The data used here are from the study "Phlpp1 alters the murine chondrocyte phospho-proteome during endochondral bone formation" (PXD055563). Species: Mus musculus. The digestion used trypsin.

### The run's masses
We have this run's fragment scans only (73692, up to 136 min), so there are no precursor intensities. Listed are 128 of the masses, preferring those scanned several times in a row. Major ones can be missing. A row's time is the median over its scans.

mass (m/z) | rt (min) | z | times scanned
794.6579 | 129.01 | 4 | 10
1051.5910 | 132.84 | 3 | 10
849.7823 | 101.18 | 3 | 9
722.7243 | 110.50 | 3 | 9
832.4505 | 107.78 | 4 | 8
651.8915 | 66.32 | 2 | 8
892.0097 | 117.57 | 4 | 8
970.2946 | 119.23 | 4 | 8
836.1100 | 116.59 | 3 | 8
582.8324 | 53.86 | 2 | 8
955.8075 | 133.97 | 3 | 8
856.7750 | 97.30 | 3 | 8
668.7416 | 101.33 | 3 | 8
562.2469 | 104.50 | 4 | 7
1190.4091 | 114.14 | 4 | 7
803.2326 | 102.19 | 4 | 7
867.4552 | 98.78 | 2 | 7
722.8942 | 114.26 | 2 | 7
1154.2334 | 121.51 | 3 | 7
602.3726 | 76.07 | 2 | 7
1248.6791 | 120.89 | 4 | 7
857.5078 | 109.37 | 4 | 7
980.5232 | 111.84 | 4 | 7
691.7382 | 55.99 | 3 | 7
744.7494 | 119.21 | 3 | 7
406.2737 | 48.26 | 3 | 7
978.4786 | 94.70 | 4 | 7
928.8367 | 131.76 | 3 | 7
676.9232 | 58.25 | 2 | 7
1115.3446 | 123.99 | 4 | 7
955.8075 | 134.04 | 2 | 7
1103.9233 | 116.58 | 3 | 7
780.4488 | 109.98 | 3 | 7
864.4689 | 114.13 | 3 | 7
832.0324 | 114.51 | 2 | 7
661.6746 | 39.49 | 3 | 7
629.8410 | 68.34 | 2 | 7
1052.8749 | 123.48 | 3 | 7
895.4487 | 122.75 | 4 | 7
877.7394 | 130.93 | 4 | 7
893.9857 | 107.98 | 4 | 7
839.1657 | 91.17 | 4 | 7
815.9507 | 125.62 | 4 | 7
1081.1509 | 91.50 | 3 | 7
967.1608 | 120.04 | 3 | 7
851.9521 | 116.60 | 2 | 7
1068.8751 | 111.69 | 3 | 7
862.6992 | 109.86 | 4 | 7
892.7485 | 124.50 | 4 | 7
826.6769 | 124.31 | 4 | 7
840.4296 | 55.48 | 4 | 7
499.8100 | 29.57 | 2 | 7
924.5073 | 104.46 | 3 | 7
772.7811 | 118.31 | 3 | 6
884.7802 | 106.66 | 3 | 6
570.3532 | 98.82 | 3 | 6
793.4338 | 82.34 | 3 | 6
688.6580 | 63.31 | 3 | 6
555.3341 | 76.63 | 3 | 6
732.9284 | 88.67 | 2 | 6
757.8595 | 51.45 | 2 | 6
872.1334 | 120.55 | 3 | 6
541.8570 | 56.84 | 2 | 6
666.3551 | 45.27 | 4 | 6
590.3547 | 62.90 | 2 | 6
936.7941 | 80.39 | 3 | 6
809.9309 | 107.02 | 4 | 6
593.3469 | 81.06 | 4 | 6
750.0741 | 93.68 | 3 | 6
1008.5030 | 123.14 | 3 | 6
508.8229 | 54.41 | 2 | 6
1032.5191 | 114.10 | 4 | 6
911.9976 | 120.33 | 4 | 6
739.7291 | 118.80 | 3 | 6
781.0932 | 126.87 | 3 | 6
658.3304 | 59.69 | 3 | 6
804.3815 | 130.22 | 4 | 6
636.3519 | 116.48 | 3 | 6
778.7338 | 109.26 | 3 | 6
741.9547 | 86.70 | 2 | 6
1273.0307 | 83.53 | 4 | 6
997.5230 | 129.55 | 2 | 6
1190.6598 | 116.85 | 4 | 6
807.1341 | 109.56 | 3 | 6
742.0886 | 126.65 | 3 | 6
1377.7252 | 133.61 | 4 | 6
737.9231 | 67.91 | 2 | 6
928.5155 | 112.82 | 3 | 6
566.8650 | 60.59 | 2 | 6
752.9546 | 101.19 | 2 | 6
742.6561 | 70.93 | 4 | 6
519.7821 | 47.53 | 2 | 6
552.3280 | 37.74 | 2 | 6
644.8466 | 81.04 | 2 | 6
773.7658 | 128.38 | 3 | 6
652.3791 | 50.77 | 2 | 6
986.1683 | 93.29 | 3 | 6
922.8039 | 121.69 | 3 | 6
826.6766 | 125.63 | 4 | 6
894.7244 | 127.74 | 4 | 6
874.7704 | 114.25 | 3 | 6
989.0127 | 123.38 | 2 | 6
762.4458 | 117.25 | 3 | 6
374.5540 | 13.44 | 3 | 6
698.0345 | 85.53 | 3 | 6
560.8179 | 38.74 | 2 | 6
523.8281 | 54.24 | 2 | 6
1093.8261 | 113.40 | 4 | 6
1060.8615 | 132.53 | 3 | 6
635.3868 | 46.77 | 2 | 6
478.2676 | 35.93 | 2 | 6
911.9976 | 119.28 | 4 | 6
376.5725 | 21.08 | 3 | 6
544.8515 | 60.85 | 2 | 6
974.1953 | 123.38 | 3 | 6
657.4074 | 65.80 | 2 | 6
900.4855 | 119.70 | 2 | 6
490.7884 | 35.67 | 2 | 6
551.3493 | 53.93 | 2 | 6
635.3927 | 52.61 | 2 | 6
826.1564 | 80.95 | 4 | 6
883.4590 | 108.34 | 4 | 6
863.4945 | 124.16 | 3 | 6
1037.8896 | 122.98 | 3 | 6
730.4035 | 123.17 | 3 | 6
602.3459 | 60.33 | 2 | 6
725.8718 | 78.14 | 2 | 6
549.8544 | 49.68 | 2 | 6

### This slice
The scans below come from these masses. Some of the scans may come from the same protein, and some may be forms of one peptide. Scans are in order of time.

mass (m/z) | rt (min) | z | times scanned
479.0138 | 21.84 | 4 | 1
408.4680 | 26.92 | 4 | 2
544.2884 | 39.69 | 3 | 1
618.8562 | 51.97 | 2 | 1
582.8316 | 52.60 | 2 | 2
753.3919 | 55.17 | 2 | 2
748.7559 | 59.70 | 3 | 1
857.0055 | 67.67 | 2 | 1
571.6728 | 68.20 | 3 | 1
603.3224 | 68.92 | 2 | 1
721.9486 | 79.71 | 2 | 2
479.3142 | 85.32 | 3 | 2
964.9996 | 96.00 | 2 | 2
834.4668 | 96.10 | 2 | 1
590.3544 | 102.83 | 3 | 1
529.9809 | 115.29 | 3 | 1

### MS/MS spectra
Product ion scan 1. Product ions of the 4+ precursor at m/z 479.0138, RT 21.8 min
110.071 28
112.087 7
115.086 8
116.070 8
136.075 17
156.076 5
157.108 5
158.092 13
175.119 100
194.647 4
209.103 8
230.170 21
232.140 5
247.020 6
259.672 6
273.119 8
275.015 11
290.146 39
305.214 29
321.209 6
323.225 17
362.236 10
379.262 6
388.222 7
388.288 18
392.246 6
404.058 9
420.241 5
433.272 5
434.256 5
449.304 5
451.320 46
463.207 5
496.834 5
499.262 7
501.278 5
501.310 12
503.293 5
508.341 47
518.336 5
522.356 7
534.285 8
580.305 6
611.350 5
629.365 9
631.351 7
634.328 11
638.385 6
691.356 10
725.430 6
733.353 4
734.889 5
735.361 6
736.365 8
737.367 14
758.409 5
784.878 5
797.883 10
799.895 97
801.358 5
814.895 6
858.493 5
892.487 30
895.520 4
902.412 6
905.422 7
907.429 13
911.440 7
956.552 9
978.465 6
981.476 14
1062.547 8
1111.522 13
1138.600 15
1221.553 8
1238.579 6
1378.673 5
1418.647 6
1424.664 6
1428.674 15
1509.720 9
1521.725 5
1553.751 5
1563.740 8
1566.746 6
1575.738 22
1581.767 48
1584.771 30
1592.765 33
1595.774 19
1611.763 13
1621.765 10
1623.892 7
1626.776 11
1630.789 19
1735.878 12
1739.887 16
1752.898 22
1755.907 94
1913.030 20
Assigned peaks: 112.09 immonium R-NH3, 157.11 y1-H2O+, 158.09 y1-NH3+, 175.12 y1+, 259.67 b2++, 273.12 y2-NH3+, 290.15 y2+, 305.21 whole tag, 362.24 b1+, 388.22 b4++, 501.31 b2-NH3+, 518.34 b2+, 534.29 y6++, 629.37 b3-NH3+, 634.33 y8++, 758.41 b4-NH3+, 1062.55 b7+, 1138.60 y7+, 1378.67 y9-NH3+, 1623.89 b9+, 1913.03 precursor+
Leading candidate: [TMTpro]-GRQEASEK[TMTpro]EDR
Conf.: almost certain
Source protein: Leucine-rich repeat-containing protein 47 (Lrrc47, Q505F5)

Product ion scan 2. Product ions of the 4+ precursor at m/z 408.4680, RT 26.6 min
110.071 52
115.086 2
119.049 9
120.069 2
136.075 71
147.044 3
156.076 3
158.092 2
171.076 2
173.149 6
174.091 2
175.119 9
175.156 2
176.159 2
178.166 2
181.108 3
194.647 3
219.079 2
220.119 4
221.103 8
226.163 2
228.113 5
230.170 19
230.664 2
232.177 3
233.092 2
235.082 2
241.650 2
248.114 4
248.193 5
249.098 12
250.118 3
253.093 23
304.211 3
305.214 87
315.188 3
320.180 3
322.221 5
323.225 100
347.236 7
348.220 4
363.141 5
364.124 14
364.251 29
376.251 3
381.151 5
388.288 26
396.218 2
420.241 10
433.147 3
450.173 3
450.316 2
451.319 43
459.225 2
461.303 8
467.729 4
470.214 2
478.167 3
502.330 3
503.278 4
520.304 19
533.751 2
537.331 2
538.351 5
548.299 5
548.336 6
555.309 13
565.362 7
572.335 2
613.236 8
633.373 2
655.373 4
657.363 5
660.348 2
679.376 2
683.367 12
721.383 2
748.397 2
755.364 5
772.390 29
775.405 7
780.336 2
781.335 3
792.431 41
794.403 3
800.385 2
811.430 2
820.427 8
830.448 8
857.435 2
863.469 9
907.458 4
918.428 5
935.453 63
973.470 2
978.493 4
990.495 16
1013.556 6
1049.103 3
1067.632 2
Assigned peaks: 110.07 immonium H, 136.08 immonium Y, 226.16 y1++, 305.21 whole tag, 381.15 int QHD, 451.32 y1+, 459.23 b5-H2O++, 533.75 b6++, 548.34 y2-NH3+, 555.31 b2+, 565.36 y2+, 655.37 a3+, 679.38 y3-NH3+, 683.37 b3+, 792.43 a4+, 794.40 y4-NH3+, 811.43 y4+, 820.43 b4+, 907.46 a5+, 918.43 b5-NH3+, 935.45 b5+
Leading candidate: [TMTpro]-YSQHDMNK[TMTpro]
Conf.: almost certain
Source protein: Annexin A1 (Anxa1, P10107)

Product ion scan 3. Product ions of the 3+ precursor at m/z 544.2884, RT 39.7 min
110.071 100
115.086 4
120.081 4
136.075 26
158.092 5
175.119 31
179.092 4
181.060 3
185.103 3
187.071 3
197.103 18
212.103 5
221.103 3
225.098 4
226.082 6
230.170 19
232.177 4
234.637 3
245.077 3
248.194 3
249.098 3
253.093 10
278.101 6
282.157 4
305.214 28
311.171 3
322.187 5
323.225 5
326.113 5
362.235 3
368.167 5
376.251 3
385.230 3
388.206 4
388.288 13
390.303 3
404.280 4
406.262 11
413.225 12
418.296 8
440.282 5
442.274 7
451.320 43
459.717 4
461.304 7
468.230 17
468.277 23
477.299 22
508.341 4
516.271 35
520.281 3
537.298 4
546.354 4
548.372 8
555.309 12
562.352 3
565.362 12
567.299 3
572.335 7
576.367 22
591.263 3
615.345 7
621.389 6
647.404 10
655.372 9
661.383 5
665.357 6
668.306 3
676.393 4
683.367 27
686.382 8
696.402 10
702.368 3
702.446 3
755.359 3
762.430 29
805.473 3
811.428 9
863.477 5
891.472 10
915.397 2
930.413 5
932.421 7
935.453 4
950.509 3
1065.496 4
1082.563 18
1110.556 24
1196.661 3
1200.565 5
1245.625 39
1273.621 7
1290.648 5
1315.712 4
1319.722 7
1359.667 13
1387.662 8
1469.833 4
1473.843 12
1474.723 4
Same neutral mass as scan 2, at another charge, but 13 min later. Shared peaks include scan 2's b2+, b3+, b5+, y1+, y2+ and y4+.
Assigned peaks: 110.07 immonium H, 136.08 immonium Y, 305.21 whole tag, 440.28 a1+, 451.32 y1+, 459.72 b5-NH3++, 468.23 b5++, 468.28 b1+, 537.30 b2-H2O+, 555.31 b2+, 565.36 y2+, 655.37 a3+, 665.36 b3-H2O+, 683.37 b3+, 696.40 y3+, 811.43 y4+, 935.45 b5+
Leading candidate: [TMTpro]-YSQHDMNK[TMTpro]
Conf.: almost certain
Source protein: Annexin A1 (Anxa1, P10107)

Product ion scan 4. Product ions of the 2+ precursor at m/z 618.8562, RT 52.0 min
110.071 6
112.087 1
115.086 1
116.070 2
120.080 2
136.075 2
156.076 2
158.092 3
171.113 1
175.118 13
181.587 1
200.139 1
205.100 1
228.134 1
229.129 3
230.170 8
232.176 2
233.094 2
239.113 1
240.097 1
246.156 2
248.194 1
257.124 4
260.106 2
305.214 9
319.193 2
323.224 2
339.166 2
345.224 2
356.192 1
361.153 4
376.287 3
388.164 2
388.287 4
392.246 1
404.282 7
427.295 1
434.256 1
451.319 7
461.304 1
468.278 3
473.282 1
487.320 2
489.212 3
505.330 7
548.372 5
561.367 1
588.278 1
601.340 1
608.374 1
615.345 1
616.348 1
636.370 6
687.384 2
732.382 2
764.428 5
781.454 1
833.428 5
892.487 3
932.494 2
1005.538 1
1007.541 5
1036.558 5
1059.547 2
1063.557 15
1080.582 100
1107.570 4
Assigned peaks: 112.09 immonium R-NH3, 158.09 y1-NH3+, 175.12 y1+, 229.13 y2-NH3+, 246.16 y2+, 305.21 whole tag, 345.22 y3+, 356.19 int QQV, 361.15 int TMQ, 376.29 a1+, 388.16 int MQQ, 404.28 b1+, 473.28 y4+, 487.32 b2-H2O+, 489.21 int TMQQ, 505.33 b2+, 601.34 y5+, 608.37 a3+, 636.37 b3+, 732.38 y6+, 764.43 b4+, 833.43 y7+, 892.49 b5+
Leading candidate: [TMTpro]-VTMQQVAR
Conf.: almost certain
Source protein: Calcium uptake protein 1, mitochondrial (Micu1, Q8VCX5)

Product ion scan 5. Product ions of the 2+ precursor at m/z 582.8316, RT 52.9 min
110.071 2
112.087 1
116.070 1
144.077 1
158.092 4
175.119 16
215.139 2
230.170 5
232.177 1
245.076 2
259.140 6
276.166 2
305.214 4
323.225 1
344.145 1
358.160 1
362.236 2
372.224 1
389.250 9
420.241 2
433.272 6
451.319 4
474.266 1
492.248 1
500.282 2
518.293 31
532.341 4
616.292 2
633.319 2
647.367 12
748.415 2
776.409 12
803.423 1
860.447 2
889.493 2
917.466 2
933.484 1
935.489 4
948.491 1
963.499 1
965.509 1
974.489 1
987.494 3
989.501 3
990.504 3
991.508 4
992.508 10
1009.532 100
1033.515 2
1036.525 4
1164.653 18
Assigned peaks: 112.09 immonium R-NH3, 158.09 y1-NH3+, 175.12 y1+, 259.14 y2-NH3+, 276.17 y2+, 305.21 whole tag, 344.15 int VDE, 358.16 int DEL, 362.24 b1+, 372.22 y3-NH3+, 389.25 y3+, 433.27 b2+, 500.28 y4-H2O+, 518.29 y4+, 532.34 b3+, 616.29 y5-NH3+, 633.32 y5+, 647.37 b4+, 748.42 a5+, 776.41 b5+, 803.42 y7+, 889.49 b6+, 1164.65 precursor+
Leading candidate: [TMTpro]-GAVDELTR
Conf.: almost certain
Source protein: Plasminogen activator inhibitor 1 (Serpine1, G5E899)

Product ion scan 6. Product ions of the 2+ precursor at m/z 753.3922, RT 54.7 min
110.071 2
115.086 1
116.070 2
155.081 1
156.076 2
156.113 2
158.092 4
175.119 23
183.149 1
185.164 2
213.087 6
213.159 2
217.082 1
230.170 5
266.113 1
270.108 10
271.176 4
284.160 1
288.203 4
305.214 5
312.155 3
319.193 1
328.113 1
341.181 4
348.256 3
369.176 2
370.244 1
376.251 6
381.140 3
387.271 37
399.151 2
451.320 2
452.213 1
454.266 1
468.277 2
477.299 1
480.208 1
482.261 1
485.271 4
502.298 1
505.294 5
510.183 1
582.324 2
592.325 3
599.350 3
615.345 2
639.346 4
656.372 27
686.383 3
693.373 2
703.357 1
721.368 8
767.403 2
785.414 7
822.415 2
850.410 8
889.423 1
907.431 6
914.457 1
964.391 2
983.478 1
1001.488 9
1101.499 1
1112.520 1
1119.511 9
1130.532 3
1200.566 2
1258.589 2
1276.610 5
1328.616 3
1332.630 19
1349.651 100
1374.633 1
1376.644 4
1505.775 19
Assigned peaks: 155.08 int GP, 158.09 y1-NH3+, 175.12 y1+, 185.16 int VL-CO, 213.09 int PD, 213.16 int VL, 217.08 int ES, 270.11 int GPD, 271.18 y2-NH3+, 288.20 y2+, 305.21 whole tag, 312.16 int PDV, 348.26 a1+, 369.18 int GPDV, 370.24 y3-NH3+, 376.25 b1+, 387.27 y3+, 399.15 int EGPD, 477.30 a2+, 485.27 y4-NH3+, 502.30 y4+, 505.29 b2+, 582.32 y5-NH3+, 592.33 b3+, 599.35 y5+, 639.35 y6-NH3+, 656.37 y6+, 693.37 a4+, 703.36 b4-H2O+, 721.37 b4+, 767.40 y7-H2O+, 785.41 y7+, 822.42 a5+, 850.41 b5+, 889.42 b6-H2O+, 907.43 b6+, 914.46 y8+, 983.48 y9-H2O+, 1001.49 y9+, 1101.50 b8-H2O+, 1112.52 y10-H2O+, 1119.51 b8+, 1130.53 y10+, 1200.57 b9-H2O+, 1505.78 precursor+
Leading candidate: [TMTpro]-AESEEGPDVLR
Conf.: almost certain
Source protein: Protein transport protein Sec23B (Sec23b, Q9D662)

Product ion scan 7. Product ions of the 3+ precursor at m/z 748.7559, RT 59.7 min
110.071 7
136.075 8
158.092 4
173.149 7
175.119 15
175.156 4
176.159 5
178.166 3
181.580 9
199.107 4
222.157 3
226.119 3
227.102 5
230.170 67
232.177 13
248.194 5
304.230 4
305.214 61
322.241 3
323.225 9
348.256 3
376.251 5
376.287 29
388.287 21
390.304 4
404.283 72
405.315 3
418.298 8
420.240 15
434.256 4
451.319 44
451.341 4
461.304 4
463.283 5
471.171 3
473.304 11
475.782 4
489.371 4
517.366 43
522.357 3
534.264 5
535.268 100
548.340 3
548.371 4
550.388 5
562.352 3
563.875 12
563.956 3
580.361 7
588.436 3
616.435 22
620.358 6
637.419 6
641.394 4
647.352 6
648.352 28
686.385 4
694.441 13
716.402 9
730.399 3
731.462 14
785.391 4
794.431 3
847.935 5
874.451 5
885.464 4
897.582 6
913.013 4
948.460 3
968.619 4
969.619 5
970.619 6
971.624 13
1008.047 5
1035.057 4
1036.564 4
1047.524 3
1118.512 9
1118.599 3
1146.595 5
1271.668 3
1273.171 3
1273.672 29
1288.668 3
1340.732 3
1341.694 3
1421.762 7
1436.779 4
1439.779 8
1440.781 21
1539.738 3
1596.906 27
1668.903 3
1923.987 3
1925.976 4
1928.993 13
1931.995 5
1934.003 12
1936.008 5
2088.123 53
Assigned peaks: 305.21 whole tag, 420.24 b1+, 451.32 y1+, 471.17 int PEED, 535.27 b2+, 550.39 y2+, 563.88 y5++, 620.36 a3+, 637.42 y3+, 648.35 b3+, 694.44 y4+, 847.94 b10++, 874.45 b5+, 913.01 y11++, 1118.51 b7+, 1596.91 y9+
Leading candidate: [TMTpro]-DDIPEEDK[TMTpro]GSVK[TMTpro]
Conf.: almost certain
Source protein: Protein FRG1 (Frg1, P97376)

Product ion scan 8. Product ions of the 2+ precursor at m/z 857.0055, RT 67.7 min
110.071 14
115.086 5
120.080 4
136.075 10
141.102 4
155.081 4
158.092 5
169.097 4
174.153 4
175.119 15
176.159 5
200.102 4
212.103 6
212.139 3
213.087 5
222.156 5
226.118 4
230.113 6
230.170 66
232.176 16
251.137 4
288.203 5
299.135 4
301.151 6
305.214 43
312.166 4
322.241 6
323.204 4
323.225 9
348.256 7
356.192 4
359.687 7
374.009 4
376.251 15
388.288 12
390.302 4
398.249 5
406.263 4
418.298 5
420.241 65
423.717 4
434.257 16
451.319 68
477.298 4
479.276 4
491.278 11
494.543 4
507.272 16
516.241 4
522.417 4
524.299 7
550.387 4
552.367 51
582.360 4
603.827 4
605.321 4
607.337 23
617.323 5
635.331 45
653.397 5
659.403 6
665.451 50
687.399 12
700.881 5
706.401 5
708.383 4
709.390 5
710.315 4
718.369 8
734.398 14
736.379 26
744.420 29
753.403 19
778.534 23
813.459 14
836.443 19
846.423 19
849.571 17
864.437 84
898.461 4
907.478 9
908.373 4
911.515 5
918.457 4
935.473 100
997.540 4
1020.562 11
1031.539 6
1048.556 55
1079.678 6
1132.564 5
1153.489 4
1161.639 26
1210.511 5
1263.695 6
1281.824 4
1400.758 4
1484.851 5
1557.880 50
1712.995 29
Assigned peaks: 200.10 int QA, 212.10 int QT-H2O, 230.11 int QT, 301.15 int TQA, 305.21 whole tag, 420.24 b1+, 451.32 y1+, 479.28 a2+, 507.27 b2+, 552.37 y2+, 607.34 a3+, 617.32 b3-H2O+, 635.33 b3+, 665.45 y3+, 708.38 a4+, 718.37 b4-H2O+, 736.38 b4+, 778.53 y4+, 836.44 a5+, 846.42 b5-H2O+, 849.57 y5+, 864.44 b5+, 907.48 a6+, 935.47 b6+, 1020.56 a7+, 1031.54 b7-NH3+, 1048.56 b7+, 1161.64 b8+, 1713.00 precursor+
Leading candidate: [TMTpro]-DSQTQAILTK[TMTpro]
Conf.: almost certain
Source protein: COP9 signalosome complex subunit 1 (Gps1, Q99LD4)

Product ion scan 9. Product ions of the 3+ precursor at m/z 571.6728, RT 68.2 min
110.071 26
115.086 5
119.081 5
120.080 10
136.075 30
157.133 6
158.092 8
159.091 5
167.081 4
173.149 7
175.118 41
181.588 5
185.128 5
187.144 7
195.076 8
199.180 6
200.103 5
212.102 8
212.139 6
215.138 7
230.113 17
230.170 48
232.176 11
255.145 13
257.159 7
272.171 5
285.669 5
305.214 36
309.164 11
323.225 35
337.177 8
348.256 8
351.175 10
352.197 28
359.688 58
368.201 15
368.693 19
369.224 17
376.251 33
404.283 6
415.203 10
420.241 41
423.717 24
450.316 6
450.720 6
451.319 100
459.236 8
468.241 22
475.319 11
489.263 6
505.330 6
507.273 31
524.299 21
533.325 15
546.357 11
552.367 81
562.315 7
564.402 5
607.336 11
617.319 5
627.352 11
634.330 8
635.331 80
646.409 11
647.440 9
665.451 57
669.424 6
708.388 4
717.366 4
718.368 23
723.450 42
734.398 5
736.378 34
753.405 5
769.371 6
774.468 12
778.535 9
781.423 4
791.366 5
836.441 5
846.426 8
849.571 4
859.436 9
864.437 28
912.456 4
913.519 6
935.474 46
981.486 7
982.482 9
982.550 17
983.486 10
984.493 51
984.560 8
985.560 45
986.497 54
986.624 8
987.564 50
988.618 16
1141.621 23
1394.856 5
The same neutral mass as scan 8, at another charge. The peaks in common include that scan's b4+, b5+, b6+, y1+, y2+, y3+, y4+ and y5+.
Assigned peaks: 305.21 whole tag, 420.24 b1+, 451.32 y1+, 489.26 b2-H2O+, 507.27 b2+, 552.37 y2+, 607.34 a3+, 617.32 b3-H2O+, 635.33 b3+, 647.44 y3-H2O+, 665.45 y3+, 708.39 a4+, 718.37 b4-H2O+, 736.38 b4+, 778.54 y4+, 836.44 a5+, 846.43 b5-H2O+, 849.57 y5+, 864.44 b5+, 935.47 b6+
Leading candidate: [TMTpro]-DSQTQAILTK[TMTpro]
Conf.: almost certain
Source protein: COP9 signalosome complex subunit 1 (Gps1, Q99LD4)
Probably mixed in: [TMTpro]-DLLQPPR (2+, m/z 571.85): 175.12 y1+, 272.17 y2+, 369.22 y3+, 533.33 b2+, 646.41 b3+, 723.45 y6+, 774.47 b4+

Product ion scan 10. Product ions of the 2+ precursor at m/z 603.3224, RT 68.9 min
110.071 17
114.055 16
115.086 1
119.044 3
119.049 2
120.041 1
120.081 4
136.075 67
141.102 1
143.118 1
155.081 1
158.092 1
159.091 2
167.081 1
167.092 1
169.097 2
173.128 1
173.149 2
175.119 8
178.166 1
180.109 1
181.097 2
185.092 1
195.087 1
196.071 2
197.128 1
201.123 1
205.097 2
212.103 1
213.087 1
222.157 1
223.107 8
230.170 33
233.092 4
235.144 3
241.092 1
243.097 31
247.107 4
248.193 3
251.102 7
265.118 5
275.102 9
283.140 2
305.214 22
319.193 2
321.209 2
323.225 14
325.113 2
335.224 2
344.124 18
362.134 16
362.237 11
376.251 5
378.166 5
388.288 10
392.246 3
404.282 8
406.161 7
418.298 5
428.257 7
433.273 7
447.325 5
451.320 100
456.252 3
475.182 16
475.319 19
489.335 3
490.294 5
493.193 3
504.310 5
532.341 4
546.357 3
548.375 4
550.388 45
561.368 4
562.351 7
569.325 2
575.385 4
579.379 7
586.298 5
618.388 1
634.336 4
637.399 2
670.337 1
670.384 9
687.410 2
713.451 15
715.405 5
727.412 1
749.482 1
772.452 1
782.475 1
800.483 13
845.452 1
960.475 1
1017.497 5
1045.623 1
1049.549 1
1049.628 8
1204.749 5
Assigned peaks: 114.06 b1+, 136.08 immonium Y, 223.11 int YS-CO, 233.09 int YS-H2O, 243.10 b2+, 251.10 int YS, 305.21 whole tag, 378.17 a3+, 406.16 b3+, 451.32 y1+, 475.18 b4-H2O+, 493.19 b4+, 550.39 y2+, 713.45 y3+, 782.48 y4-H2O+, 800.48 y4+
Leading candidate: [Acetyl]-AEYSYVK[TMTpro]
Conf.: almost certain
Source protein: Protein FRG1 (Frg1, P97376)

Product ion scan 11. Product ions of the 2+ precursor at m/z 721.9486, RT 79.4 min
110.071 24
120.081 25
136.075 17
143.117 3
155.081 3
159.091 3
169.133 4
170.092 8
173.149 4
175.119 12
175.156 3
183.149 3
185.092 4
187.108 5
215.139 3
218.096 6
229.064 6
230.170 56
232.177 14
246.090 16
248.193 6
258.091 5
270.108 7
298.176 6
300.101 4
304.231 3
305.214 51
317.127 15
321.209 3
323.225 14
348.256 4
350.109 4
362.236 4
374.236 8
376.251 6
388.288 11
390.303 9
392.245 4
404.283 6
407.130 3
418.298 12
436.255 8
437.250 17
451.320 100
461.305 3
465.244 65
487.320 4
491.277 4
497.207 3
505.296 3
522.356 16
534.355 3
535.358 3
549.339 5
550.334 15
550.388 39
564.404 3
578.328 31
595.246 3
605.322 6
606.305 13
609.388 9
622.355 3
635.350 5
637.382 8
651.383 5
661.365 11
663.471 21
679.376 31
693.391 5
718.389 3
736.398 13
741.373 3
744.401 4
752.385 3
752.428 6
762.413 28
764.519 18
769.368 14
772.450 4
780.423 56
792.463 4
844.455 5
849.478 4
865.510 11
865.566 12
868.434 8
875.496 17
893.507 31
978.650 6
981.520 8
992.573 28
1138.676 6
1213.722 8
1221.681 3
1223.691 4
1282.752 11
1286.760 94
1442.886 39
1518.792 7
Assigned peaks: 215.14 int LT, 305.21 whole tag, 437.25 a1+, 451.32 y1+, 465.24 b1+, 550.33 a2+, 550.39 y2+, 578.33 b2+, 651.38 a3+, 661.37 b3-H2O+, 663.47 y3+, 679.38 b3+, 752.43 a4+, 762.41 b4-H2O+, 764.52 y4+, 780.42 b4+, 865.51 a5+, 865.57 y5+, 875.50 b5-H2O+, 893.51 b5+, 978.65 y6+, 992.57 b6+, 1442.89 precursor+
Leading candidate: [TMTpro]-C[Carbamidomethyl]LTTIVK[TMTpro]
Conf.: almost certain
Source protein: Annexin A1 (Anxa1, P10107)

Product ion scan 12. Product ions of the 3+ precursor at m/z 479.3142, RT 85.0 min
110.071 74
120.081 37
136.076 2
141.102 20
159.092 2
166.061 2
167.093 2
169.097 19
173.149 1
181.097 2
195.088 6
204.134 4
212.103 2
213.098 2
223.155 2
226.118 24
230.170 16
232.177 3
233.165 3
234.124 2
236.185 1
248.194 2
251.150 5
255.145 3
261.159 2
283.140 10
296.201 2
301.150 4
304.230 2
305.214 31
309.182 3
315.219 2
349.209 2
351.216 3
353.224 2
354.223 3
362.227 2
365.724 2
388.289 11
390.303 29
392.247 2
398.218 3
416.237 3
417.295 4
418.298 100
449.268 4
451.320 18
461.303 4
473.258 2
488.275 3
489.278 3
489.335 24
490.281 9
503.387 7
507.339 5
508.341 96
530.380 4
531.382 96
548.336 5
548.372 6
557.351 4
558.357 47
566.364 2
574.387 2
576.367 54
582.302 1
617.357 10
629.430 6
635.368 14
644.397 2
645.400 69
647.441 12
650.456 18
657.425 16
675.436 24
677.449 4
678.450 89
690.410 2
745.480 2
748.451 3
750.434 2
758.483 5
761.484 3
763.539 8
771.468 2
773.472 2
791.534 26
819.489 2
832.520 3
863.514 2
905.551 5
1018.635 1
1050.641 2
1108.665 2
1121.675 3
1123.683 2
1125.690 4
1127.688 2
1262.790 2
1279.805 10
Assigned peaks: 110.07 immonium H, 120.08 immonium F, 167.09 int HG-CO, 195.09 int HG, 223.16 int LH-CO, 233.17 int IF-CO, 251.15 int LH, 261.16 int IF, 305.21 whole tag, 390.30 a1+, 398.22 int FLH, 418.30 b1+, 451.32 y1+, 503.39 a2+, 508.34 y2+, 531.38 b2+, 645.40 y3+, 650.46 a3+, 678.45 b3+, 758.48 y4+, 763.54 a4+, 791.53 b4+, 905.55 y5+, 1018.64 y6+
Leading candidate: [TMTpro]-IIFLHGK[TMTpro]
Conf.: almost certain
Source protein: m7GpppX diphosphatase (Dcps, Q9DAR7)

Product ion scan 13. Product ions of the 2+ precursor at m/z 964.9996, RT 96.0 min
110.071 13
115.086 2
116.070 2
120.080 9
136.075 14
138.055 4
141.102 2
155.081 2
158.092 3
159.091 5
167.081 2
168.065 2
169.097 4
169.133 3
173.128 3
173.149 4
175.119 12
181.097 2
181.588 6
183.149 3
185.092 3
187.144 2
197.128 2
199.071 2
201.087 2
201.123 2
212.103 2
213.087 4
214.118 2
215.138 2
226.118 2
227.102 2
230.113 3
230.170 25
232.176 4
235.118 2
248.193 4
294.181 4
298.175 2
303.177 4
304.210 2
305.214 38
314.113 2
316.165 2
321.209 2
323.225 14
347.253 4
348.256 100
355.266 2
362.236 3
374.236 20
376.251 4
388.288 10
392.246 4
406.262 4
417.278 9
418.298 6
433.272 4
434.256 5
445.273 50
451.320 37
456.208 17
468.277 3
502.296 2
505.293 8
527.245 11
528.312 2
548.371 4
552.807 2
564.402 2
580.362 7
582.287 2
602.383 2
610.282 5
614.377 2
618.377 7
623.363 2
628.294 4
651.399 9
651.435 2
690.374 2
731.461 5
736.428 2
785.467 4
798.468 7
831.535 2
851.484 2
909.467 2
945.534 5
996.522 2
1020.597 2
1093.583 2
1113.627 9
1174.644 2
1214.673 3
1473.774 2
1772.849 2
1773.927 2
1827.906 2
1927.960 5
Assigned peaks: 120.08 immonium F, 305.21 whole tag, 451.32 y1+, 456.21 b1+, 527.25 b2+, 580.36 y2+, 610.28 b3-H2O+, 628.29 b3+, 651.40 y3+, 798.47 y4+, 945.53 y5+, 1113.63 y7+, 1214.67 y8+
Leading candidate: [TMTpro]-C[Trioxidation]ATSTPAFFAEK[TMTpro]
Conf.: highly likely
Source protein: Annexin A1 (Anxa1, P10107)

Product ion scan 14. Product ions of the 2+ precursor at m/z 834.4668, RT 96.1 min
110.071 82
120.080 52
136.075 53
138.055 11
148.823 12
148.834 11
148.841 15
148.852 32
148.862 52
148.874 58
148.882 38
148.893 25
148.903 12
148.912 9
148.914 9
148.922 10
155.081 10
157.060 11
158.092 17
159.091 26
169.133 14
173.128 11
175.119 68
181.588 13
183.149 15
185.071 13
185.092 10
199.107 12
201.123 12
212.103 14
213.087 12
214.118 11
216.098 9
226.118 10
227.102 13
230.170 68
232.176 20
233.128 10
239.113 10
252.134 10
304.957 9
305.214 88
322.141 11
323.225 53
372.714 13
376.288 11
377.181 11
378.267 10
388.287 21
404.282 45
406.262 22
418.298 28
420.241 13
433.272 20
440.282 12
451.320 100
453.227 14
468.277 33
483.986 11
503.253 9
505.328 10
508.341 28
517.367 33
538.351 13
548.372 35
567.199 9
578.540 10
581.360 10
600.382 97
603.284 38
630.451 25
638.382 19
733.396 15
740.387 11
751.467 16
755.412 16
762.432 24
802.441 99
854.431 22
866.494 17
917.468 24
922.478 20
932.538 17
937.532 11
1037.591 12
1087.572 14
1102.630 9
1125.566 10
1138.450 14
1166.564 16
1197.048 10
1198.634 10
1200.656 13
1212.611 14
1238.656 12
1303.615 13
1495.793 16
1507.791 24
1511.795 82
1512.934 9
Assigned peaks: 136.08 immonium Y, 158.09 y1-NH3+, 175.12 y1+, 305.21 whole tag, 440.28 a1+, 468.28 b1+, 581.36 b2+, 600.38 y6+, 638.38 b3+, 751.47 b4+, 802.44 y8+, 866.49 b5+, 917.47 y9+, 1087.57 y11+, 1125.57 b8+, 1200.66 y12+, 1238.66 b9+
Leading candidate: [TMTpro]-YLGIN[Deamidated]SDGLVVGR
Conf.: almost certain
Source protein: Protein FRG1 (Frg1, P97376)

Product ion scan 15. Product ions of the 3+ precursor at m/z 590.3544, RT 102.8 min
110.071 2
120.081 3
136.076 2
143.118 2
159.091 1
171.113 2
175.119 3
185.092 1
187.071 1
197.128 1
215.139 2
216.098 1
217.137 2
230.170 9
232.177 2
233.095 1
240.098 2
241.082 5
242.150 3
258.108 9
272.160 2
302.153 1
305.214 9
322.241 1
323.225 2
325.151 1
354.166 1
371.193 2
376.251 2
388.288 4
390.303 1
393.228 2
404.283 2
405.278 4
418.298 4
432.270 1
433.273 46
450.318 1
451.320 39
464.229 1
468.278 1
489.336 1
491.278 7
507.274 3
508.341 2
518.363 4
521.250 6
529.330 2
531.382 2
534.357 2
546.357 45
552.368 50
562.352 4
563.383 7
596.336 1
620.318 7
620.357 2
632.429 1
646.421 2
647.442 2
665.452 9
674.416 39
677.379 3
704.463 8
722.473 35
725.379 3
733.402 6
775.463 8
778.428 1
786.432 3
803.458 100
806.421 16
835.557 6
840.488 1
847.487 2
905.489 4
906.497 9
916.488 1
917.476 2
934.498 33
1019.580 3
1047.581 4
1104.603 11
Assigned peaks: 143.12 int LG-CO, 171.11 int LG, 197.13 int LT-H2O, 215.14 int LT, 240.10 int QE-H2O, 242.15 int IQ, 258.11 int QE, 272.16 int GLT, 302.15 int MLG, 305.21 whole tag, 371.19 int IQE, 405.28 a1+, 433.27 b1+, 451.32 y1+, 518.36 a2+, 529.33 b2-NH3+, 534.36 y2-H2O+, 546.36 b2+, 552.37 y2+, 646.42 a3+, 647.44 y3-H2O+, 665.45 y3+, 674.42 b3+, 704.46 y4-H2O+, 722.47 y4+, 775.46 a4+, 786.43 b4-NH3+, 803.46 b4+, 835.56 y5+, 906.50 a5+, 916.49 b5-H2O+, 917.48 b5-NH3+, 934.50 b5+, 1047.58 b6+, 1104.60 b7+
Leading candidate: [TMTpro]-QIQEMLGLTK[TMTpro]
Conf.: almost certain
Source protein: Protein transport protein Sec23B (Sec23b, Q9D662)

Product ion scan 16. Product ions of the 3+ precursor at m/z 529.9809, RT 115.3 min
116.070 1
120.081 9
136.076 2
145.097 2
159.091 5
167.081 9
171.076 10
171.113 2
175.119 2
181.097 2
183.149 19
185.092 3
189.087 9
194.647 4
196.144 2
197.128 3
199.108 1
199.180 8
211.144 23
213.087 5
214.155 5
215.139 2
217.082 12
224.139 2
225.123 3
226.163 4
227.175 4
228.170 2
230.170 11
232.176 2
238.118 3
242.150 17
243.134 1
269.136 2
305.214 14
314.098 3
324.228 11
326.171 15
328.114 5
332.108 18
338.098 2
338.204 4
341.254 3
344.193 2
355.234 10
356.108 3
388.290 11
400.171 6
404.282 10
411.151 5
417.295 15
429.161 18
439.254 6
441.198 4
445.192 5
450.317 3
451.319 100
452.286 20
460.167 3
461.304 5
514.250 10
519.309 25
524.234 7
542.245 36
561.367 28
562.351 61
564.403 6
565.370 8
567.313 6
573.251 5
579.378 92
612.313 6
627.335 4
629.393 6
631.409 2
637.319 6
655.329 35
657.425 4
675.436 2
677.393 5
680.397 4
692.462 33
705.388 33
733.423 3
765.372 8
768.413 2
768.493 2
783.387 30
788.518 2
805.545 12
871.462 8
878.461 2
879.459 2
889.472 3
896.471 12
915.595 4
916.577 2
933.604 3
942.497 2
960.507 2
Assigned peaks: 183.15 int PL-CO, 185.09 int DP-CO, 189.09 a2+, 199.18 int LL-CO, 211.14 int PL, 213.09 int DP, 214.16 int LQ-CO, 217.08 b2+, 226.16 y1++, 227.18 int LL, 242.15 int LQ, 305.21 whole tag, 314.10 b3-H2O+, 324.23 int PLL, 326.17 int DPL, 328.11 int DDP, 332.11 b3+, 355.23 int LLQ, 411.15 b4-H2O+, 429.16 b4+, 439.25 int DPLL, 441.20 int DDPL, 451.32 y1+, 452.29 int PLLQ, 514.25 a5+, 524.23 b5-H2O+, 542.25 b5+, 561.37 y2-H2O+, 562.35 y2-NH3+, 565.37 int PLLQL, 579.38 y2+, 627.34 a6+, 637.32 b6-H2O+, 655.33 b6+, 675.44 y3-NH3+, 692.46 y3+, 765.37 b7-H2O+, 783.39 b7+, 788.52 y4-NH3+, 805.55 y4+, 878.46 b8-H2O+, 879.46 b8-H2O+ iso1, 896.47 b8+, 916.58 y5-NH3+, 933.60 y5+
Leading candidate: TDDPLLQLLQK[TMTpro]
Conf.: almost certain
Source protein: m7GpppX diphosphatase (Dcps, Q9DAR7)

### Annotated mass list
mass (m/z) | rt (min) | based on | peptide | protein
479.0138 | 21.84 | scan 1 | [TMTpro]-GRQEASEK[TMTpro]EDR | Lrrc47
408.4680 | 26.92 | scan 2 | [TMTpro]-YSQHDMNK[TMTpro] | Anxa1
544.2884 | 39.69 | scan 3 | [TMTpro]-YSQHDMNK[TMTpro] | Anxa1
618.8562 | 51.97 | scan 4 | [TMTpro]-VTMQQVAR | Micu1
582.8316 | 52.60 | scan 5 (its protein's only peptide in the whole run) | [TMTpro]-GAVDELTR | Serpine1 (rests on one peptide)
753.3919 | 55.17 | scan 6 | [TMTpro]-AESEEGPDVLR | Sec23b
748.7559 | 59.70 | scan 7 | [TMTpro]-DDIPEEDK[TMTpro]GSVK[TMTpro] | Frg1
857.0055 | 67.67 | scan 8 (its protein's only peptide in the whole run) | [TMTpro]-DSQTQAILTK[TMTpro] | Gps1 (rests on one peptide)
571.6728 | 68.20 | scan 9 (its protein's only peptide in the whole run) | [TMTpro]-DSQTQAILTK[TMTpro] | Gps1 (rests on one peptide)
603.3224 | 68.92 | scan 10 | [Acetyl]-AEYSYVK[TMTpro] | Frg1
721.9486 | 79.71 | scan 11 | [TMTpro]-C[Carbamidomethyl]LTTIVK[TMTpro] | Anxa1
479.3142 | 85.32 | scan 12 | [TMTpro]-IIFLHGK[TMTpro] | Dcps
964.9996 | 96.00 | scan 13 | [TMTpro]-C[Trioxidation]ATSTPAFFAEK[TMTpro] | Anxa1
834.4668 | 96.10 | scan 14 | [TMTpro]-YLGIN[Deamidated]SDGLVVGR | Frg1
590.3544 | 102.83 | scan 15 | [TMTpro]-QIQEMLGLTK[TMTpro] | Sec23b
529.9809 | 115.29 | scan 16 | TDDPLLQLLQK[TMTpro] | Dcps

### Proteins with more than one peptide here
- Scans 2, 3, 11 and 13: 3 peptides of Annexin A1 (Anxa1, P10107). These scans cover residues 243-250 and 263-281 of its 346 residues.
- Scans 6 and 15: 2 peptides of Protein transport protein Sec23B (Sec23b, Q9D662). These scans cover residues 199-208 and 536-546 of its 767 residues.
- Scans 7, 10 and 14: 3 peptides of Protein FRG1 (Frg1, P97376). These scans cover residues 2-8, 116-128 and 192-203 of its 258 residues.
- Scans 12 and 16: 2 peptides of m7GpppX diphosphatase (Dcps, Q9DAR7). These scans cover residues 60-66 and 322-332 of its 338 residues.